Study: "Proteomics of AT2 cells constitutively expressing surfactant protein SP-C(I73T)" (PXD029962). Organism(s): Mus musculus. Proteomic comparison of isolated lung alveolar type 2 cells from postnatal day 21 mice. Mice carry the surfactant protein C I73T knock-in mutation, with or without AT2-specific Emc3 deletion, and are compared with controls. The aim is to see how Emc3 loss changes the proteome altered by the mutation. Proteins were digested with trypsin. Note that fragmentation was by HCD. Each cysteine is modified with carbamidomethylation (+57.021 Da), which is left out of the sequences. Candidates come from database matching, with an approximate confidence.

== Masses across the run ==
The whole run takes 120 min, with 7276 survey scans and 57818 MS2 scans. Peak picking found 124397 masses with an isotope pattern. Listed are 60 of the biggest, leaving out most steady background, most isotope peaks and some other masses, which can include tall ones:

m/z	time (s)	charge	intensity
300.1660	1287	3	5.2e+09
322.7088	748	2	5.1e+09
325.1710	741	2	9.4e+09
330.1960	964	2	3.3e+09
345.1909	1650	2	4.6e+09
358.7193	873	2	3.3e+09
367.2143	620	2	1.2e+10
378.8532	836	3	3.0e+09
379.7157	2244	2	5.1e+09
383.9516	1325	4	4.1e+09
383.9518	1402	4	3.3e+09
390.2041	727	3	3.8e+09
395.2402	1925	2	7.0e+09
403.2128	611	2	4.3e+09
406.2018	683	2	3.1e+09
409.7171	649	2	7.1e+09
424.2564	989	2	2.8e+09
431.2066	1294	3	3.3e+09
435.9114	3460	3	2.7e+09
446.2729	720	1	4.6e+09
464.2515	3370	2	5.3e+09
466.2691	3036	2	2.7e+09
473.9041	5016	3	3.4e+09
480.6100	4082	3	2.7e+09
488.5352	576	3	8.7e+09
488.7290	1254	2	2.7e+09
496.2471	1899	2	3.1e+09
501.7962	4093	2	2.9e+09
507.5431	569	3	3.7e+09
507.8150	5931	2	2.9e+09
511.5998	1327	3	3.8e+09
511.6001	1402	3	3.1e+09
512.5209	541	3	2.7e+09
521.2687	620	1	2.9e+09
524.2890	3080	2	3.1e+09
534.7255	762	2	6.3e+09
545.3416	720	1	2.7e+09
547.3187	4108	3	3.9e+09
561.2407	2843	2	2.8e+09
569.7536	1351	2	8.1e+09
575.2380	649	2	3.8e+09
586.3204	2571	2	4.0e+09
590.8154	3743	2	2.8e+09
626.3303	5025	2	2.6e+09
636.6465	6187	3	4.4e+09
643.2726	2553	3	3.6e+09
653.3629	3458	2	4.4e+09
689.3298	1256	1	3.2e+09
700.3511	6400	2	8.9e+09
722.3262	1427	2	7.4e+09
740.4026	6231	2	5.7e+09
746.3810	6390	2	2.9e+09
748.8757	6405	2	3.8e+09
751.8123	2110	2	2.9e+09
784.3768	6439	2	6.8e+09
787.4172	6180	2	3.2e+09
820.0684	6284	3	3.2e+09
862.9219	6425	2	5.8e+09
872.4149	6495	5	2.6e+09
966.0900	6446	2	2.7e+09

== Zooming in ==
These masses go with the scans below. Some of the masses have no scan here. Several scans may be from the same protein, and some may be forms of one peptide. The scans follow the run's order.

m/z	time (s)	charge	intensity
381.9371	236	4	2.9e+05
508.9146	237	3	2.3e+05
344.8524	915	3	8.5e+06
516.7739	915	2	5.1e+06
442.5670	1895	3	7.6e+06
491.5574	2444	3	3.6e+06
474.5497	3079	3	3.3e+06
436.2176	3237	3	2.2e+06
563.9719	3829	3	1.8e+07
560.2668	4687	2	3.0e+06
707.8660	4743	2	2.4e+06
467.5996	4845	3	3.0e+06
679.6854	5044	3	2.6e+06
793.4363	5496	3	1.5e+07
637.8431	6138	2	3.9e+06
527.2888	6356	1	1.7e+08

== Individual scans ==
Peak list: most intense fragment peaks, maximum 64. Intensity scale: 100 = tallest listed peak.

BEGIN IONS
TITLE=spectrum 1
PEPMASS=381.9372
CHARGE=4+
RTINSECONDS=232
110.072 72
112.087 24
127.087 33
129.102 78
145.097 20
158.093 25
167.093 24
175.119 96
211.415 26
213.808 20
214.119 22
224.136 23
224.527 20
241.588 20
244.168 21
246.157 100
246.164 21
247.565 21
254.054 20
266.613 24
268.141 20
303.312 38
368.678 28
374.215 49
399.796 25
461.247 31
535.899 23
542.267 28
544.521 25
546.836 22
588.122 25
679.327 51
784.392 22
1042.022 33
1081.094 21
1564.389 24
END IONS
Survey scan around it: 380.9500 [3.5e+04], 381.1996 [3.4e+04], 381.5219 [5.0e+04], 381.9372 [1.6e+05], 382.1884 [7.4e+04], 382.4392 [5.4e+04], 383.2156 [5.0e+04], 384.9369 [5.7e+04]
Fragment assignments:
175.119	y1 +R
246.157	y2 +A
374.215	y3 +Q
461.247	y4 +S
542.267	b5
679.327	b6 +H
368.678	b7++ +G
158.093	y1-NH3
110.072	Imm-H
112.087	Imm-R-NH3
Call: AREQGHGPGSSSQAR
Confidence in the match: 99%
Protein: Insulin-like growth factor 2 mRNA-binding protein 2 (Igf2bp2, Q5SF07)

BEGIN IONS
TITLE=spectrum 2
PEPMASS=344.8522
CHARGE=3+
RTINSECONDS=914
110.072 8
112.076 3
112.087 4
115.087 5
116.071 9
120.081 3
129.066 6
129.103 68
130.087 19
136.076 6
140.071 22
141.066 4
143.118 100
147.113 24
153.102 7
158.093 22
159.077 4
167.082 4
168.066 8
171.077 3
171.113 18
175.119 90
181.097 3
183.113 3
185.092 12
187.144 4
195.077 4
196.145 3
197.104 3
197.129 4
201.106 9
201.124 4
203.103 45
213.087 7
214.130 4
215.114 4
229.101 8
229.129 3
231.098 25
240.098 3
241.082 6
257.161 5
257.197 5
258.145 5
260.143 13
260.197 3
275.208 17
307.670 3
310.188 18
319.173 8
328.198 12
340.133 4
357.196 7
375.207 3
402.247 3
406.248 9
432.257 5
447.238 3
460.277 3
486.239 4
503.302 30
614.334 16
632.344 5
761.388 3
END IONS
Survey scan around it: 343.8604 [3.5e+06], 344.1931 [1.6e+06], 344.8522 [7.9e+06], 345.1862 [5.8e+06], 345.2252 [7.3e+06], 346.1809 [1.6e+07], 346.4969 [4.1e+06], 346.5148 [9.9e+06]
Fragment assignments:
147.113	y1 +K
275.208	y2 +K
406.248	y3 +M
503.302	y4 +P
632.344	y5 +E
761.388	y6 +E
171.113	b2 +GI
129.103	y1-H2O
130.087	y1-NH3
257.197	y2-H2O
614.334	y5-H2O
307.670	y5-H2O++
153.102	b2-H2O
143.118	a2
357.196	int PMK
486.239	int EPMK
Call: GITEEPMKK
Confidence in the match: 99%
Protein: MKIAA0670 protein (Acin1, Q80TU6)

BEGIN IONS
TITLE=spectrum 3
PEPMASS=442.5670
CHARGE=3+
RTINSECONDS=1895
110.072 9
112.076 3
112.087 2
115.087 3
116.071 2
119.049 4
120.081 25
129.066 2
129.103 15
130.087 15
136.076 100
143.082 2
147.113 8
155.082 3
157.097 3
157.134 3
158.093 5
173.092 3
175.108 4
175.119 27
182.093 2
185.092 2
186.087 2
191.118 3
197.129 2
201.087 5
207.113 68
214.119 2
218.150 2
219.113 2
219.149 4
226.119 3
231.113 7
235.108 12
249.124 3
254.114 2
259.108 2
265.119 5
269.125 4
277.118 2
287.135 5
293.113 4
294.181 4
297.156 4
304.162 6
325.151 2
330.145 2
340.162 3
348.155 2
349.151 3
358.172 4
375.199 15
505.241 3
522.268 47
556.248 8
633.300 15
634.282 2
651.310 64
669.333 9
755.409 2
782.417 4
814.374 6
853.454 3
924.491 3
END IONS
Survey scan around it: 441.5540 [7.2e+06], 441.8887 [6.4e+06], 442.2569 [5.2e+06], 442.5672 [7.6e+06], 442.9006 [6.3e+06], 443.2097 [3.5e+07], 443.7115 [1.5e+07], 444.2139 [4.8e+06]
Fragment assignments:
175.119	y1 +R
304.162	y2 +E
556.248	y4 +DH
669.333	y5 +I
782.417	y6 +I
853.454	y7 +A
924.491	y8 +A
158.093	y1-NH3
287.135	y2-NH3
185.092	b2-H2O
175.108	a2
214.119	int AAA
110.072	Imm-H
112.087	Imm-R-NH3
Call: TTQAAAIIDHER
Confidence in the match: 99%
Protein: Serine/threonine-protein kinase MRCK alpha (Cdc42bpa, Q3UU96)
Probably co-isolated: AYEFAER [z=2] - b2 235.108, y3 375.199, y4 522.268, y5 651.310, y6 814.374

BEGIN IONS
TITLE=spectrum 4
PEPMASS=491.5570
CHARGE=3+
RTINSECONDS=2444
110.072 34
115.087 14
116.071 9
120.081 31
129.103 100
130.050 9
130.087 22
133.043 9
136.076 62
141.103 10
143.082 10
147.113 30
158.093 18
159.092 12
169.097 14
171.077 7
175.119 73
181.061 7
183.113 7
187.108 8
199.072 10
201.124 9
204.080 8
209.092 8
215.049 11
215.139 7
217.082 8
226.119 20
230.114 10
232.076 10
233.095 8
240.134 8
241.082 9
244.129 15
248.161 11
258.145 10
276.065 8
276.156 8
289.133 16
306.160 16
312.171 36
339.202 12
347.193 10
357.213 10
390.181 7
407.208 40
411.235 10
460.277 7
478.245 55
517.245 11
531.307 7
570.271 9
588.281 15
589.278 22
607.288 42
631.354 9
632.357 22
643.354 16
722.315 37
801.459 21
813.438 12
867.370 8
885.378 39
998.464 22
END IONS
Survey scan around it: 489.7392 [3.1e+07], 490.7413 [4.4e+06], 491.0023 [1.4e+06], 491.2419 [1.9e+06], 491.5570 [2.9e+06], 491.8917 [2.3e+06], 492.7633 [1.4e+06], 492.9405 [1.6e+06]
Fragment assignments:
175.119	y1 +R
306.160	y2 +M
407.208	y3 +T
478.245	y4 +A
607.288	y5 +E
722.315	y6 +D
885.378	y7 +Y
998.464	y8 +L
232.076	b2 +AC
588.281	b5 +DKL
158.093	y1-NH3
289.133	y2-NH3
390.181	y3-NH3
589.278	y5-H2O
867.370	y7-H2O
570.271	b5-H2O
204.080	a2
233.095	int TM
244.129	int DK
276.065	int CD
357.213	int DKL
517.245	int CDKL
133.043	Imm-C(cam)
136.076	Imm-Y
Call: ACDKLYDEATMR
Confidence in the match: 99%
Protein: Nesprin-2 (Syne2, Q6ZWQ0)

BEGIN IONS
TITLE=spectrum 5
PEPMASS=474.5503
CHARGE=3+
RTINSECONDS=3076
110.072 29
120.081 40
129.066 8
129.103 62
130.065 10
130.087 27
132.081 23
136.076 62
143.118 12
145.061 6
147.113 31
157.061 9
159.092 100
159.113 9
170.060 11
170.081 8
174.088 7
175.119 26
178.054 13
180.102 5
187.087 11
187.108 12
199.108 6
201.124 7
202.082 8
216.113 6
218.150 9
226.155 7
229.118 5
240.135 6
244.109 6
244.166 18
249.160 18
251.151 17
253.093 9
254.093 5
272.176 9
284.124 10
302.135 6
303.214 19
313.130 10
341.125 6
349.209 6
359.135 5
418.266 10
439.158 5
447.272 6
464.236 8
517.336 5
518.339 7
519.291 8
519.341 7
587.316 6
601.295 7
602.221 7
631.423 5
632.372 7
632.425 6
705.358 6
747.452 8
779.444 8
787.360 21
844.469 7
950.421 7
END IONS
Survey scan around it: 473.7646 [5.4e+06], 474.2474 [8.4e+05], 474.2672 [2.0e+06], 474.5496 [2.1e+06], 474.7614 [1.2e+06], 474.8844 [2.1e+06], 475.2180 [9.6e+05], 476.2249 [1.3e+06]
Fragment assignments:
147.113	y1 +K
349.209	y3 +TT
464.236	y4 +D
601.295	y5 +H
787.360	y7 +GE
950.421	y8 +Y
359.135	b3 +DGW
129.103	y1-H2O
130.087	y1-NH3
341.125	b3-H2O
145.061	a2
439.158	int GEHD
110.072	Imm-H
136.076	Imm-Y
159.092	Imm-W
Call: DGWLYGEHDTTK
Confidence in the match: 99%
Protein: BAR/IMD domain-containing adapter protein 2-like 1 (Baiap2l1, Q9DBJ3)

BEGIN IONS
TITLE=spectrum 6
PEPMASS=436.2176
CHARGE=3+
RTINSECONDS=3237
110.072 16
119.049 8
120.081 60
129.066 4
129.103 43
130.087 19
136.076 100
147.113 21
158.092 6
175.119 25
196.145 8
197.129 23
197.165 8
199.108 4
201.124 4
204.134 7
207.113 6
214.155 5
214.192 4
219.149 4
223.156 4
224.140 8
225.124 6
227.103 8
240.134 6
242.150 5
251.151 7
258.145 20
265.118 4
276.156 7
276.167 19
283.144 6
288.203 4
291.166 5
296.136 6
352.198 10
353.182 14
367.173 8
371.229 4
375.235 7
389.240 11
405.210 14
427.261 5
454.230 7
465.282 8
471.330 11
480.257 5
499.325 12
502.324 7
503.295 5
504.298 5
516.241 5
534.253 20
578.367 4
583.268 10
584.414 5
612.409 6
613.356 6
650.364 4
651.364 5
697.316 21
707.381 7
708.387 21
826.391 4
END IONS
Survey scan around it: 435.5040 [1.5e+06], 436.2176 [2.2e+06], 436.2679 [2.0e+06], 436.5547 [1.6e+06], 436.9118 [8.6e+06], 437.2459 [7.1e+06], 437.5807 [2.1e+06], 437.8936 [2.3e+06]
Fragment assignments:
147.113	y1 +K
204.134	y2 +G
291.166	y3 +S
454.230	y4 +Y
583.268	y5 +E
296.136	b3 +ASH
367.173	b4 +A
480.257	b5 +L
129.103	y1-H2O
130.087	y1-NH3
110.072	Imm-H
120.081	Imm-F
136.076	Imm-Y
Call: ASHALFPEYSGK
Confidence in the match: 90%
Protein: MKIAA0670 protein (Acin1, Q80TU6)
Probably co-isolated: YGFQSLR [z=2] - y1 175.119, y2 288.203, y3 375.235, y4 503.295, y5 650.364, y6 707.381

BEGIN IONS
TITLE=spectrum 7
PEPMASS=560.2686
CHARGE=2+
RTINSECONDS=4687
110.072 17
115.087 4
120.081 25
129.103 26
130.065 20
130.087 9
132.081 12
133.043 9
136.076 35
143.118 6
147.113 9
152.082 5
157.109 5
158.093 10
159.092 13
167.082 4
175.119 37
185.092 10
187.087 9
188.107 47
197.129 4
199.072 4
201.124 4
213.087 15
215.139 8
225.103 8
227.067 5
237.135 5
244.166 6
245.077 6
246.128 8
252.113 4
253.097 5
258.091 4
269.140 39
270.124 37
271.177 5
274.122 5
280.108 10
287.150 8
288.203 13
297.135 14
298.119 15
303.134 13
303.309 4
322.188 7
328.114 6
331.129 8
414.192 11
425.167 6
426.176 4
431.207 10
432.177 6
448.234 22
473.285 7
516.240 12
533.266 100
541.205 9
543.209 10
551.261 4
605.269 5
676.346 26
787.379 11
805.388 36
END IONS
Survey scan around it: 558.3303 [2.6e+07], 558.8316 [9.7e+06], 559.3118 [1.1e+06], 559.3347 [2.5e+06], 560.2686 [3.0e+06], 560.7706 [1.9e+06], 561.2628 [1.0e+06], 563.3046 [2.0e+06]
Fragment assignments:
175.119	y1 +R
288.203	y2 +L
448.234	y3 +C
676.346	y5 +DL
805.388	y6 +E
157.109	y1-H2O
158.093	y1-NH3
271.177	y2-NH3
431.207	y3-NH3
787.379	y6-H2O
297.135	b2-H2O
298.119	b2-NH3
426.176	b3-H2O
541.205	b4-H2O
287.150	a2
551.261	precursor-H2O++
133.043	Imm-C(cam)
159.092	Imm-W
Call: QWEDLCLR
Confidence in the match: 99%
Protein: Nesprin-2 (Syne2, Q6ZWQ0)

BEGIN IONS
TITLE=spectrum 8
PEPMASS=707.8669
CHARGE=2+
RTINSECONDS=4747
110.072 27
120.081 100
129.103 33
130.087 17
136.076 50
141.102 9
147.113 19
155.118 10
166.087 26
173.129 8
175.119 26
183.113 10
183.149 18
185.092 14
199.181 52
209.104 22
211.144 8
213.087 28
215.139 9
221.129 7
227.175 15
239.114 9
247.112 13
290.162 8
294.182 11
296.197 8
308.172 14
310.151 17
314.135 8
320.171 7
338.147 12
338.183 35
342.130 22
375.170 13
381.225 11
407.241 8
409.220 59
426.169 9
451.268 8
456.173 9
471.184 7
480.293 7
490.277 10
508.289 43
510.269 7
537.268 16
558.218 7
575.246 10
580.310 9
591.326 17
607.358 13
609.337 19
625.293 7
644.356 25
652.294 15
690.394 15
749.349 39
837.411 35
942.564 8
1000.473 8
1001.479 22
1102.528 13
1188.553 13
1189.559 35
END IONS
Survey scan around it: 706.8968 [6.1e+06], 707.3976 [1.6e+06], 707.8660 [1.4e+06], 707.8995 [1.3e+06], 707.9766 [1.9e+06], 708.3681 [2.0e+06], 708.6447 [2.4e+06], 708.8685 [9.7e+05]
Fragment assignments:
175.119	y1 +R
338.183	y2 +Y
451.268	y3 +L
580.310	y4 +E
837.411	y7 +GAE
1000.473	y8 +Y
1188.553	y10 +ST
227.175	b2 +LL
320.171	y2-H2O
296.197	b3-H2O
199.181	a2
136.076	Imm-Y
Call: LLSTYGAEELYR
Confidence in the match: 99%
Protein: Rho guanine nucleotide exchange factor 38 (Arhgef38, Q80VK6)

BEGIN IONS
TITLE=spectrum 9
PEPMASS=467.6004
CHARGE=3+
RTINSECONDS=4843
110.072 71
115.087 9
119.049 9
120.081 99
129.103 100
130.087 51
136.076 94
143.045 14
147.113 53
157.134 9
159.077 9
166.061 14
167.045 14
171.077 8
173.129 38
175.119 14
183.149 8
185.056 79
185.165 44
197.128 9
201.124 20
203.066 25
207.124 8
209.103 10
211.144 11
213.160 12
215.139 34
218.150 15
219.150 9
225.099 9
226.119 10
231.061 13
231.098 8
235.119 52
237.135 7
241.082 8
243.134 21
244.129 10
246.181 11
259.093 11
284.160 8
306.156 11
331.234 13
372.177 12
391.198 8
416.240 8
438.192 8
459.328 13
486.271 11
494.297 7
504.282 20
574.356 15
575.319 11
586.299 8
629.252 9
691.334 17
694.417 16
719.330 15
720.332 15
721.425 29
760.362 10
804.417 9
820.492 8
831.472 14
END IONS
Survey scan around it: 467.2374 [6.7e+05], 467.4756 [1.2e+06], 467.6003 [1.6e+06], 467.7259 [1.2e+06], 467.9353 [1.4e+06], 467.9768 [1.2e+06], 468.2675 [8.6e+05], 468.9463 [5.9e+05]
Fragment assignments:
147.113	y1 +K
246.181	y2 +V
197.128	y3++ +F
494.297	y4 +T
694.417	y6 +SL
831.472	y7 +H
416.240	y7++
213.160	b2 +VL
129.103	y1-H2O
130.087	y1-NH3
586.299	y10-NH3++
185.165	a2
372.177	int LEE
110.072	Imm-H
120.081	Imm-F
Call: VLEEVHSLTFVK
Confidence in the match: 99%
Protein: Rho guanine nucleotide exchange factor 38 (Arhgef38, Q80VK6)

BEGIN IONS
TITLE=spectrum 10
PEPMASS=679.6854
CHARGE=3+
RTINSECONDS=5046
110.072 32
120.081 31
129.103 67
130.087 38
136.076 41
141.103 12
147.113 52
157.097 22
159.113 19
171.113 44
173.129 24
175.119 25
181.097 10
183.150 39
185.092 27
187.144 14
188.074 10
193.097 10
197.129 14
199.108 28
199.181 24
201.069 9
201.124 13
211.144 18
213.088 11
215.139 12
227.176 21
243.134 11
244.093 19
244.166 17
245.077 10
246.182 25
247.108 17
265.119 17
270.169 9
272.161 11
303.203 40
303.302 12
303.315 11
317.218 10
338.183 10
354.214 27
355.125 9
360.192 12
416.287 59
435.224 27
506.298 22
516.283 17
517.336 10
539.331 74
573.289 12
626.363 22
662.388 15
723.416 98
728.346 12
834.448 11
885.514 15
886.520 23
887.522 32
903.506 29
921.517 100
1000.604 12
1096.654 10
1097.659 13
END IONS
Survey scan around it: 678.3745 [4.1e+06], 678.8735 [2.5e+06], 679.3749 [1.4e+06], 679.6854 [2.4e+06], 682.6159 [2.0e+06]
Fragment assignments:
175.119	y1 +R
539.331	y5
270.169	y5++
626.363	y6 +S
723.416	y7 +P
921.517	y9 +PT
227.176	b2 +LL
728.346	b6
354.214	y3-NH3
903.506	y9-H2O
199.181	a2
Call: LLEENEAMSVPTPSPAPVR
Confidence in the match: 90%
Protein: BAR/IMD domain-containing adapter protein 2-like 1 (Baiap2l1, Q9DBJ3)

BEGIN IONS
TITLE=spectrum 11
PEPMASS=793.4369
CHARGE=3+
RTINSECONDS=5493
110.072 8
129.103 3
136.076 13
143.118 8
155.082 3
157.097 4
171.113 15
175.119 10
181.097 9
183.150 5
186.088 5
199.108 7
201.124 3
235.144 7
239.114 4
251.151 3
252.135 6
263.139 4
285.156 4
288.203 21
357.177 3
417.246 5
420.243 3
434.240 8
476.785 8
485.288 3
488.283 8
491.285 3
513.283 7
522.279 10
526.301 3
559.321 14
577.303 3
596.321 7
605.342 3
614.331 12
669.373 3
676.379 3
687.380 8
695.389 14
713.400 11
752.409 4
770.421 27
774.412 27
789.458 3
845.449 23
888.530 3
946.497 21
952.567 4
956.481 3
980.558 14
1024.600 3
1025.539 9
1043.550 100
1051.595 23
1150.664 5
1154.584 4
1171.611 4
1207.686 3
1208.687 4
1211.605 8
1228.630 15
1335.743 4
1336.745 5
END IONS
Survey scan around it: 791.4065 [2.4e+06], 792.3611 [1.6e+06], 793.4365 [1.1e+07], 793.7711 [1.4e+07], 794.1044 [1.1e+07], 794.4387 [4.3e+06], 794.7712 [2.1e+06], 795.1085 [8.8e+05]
Fragment assignments:
175.119	y1 +R
288.203	y2 +L
417.246	y3 +E
488.283	y4 +A
559.321	y5 +A
687.380	y6 +Q
774.412	y7 +S
845.449	y8 +A
946.497	y9 +T
1043.550	y10 +P
522.279	y10++
1171.611	y11 +Q
1228.630	y12 +G
263.139	b2 +YV
513.283	b4 +IH
614.331	b5 +T
713.400	b6 +V
770.421	b7 +G
434.240	b8++ +P
980.558	b9 +I
1051.595	b10 +A
526.301	b10++
1150.664	b11 +V
1207.686	b12 +G
1335.743	b13 +Q
669.373	y6-H2O
1025.539	y10-H2O
1154.584	y11-NH3
577.303	y11-H2O++
1211.605	y12-NH3
596.321	b5-H2O
695.389	b6-H2O
752.409	b7-H2O
235.144	a2
485.288	a4
952.567	a9
129.103	int VG-CO
143.118	int AV-CO
155.082	int GP
157.097	int VG
171.113	int AV
181.097	int PT-H2O
186.088	int GQ
199.108	int PT
201.124	int TV
239.114	int HT
251.151	int IH
285.156	int VGQ
357.177	int PTAS
110.072	Imm-H
136.076	Imm-Y
1208.687	b12 13C
1336.745	b13 13C
Call: YVIHTVGPIAVGQPTASQAAELR
Confidence in the match: 99%
Protein: ADP-ribose glycohydrolase MACROD1 (Macrod1, Q922B1)

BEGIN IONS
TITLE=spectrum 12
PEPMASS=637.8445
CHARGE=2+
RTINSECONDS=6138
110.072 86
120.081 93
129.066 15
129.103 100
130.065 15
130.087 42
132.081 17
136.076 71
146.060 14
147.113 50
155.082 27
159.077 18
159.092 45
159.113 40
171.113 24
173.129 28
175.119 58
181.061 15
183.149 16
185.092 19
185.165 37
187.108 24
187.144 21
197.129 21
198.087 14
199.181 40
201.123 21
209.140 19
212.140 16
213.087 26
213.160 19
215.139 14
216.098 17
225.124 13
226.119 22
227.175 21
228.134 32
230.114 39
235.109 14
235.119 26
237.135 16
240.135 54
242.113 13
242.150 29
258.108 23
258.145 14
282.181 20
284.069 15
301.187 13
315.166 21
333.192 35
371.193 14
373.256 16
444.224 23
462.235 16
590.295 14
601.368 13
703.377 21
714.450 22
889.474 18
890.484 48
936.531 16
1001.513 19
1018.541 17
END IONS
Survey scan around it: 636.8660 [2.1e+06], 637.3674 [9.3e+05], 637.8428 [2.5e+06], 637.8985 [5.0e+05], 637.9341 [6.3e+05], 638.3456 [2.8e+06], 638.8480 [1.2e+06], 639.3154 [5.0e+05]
Fragment assignments:
147.113	y1 +K
333.192	y2 +W
462.235	y3 +E
590.295	y4 +Q
703.377	y5 +L
889.474	y7 +SV
159.077	b2 +AS
258.145	b3 +V
129.103	y1-H2O
130.087	y1-NH3
444.224	y3-H2O
240.135	b3-H2O
159.092	Imm-W
Call: ASVQSVLQEWK
Confidence in the match: 99%
Protein: Nesprin-2 (Syne2, Q6ZWQ0)

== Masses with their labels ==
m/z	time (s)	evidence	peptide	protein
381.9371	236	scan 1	AREQGHGPGSSSQAR	Igf2bp2
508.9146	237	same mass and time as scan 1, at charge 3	AREQGHGPGSSSQAR	Igf2bp2
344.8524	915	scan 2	GITEEPMKK	Acin1
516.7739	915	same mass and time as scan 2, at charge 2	GITEEPMKK	Acin1
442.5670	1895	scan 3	TTQAAAIIDHER	Cdc42bpa
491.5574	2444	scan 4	ACDKLYDEATMR	Syne2
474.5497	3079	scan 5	DGWLYGEHDTTK	Baiap2l1
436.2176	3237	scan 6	ASHALFPEYSGK	Acin1
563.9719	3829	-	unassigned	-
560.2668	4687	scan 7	QWEDLCLR	Syne2
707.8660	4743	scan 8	LLSTYGAEELYR	Arhgef38
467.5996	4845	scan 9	VLEEVHSLTFVK	Arhgef38
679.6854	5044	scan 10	LLEENEAMSVPTPSPAPVR	Baiap2l1
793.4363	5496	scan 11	YVIHTVGPIAVGQPTASQAAELR	Macrod1
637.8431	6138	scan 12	ASVQSVLQEWK	Syne2
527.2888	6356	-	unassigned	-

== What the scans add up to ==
- Scans 2 and 6: 2 peptides of MKIAA0670 protein (Acin1, Q80TU6). These scans cover residues 481-489 and 500-511 of its 1266 residues.
- Scans 4, 7 and 12: 3 peptides of Nesprin-2 (Syne2, Q6ZWQ0). These scans cover residues 5256-5278 and 5884-5891 of its 6874 residues.
- Scans 5 and 10: 2 peptides of BAR/IMD domain-containing adapter protein 2-like 1 (Baiap2l1, Q9DBJ3). These scans cover residues 377-388 and 400-418 of its 514 residues.
- Scans 8 and 9: 2 peptides of Rho guanine nucleotide exchange factor 38 (Arhgef38, Q80VK6). These scans cover residues 529-540 and 576-587 of its 770 residues.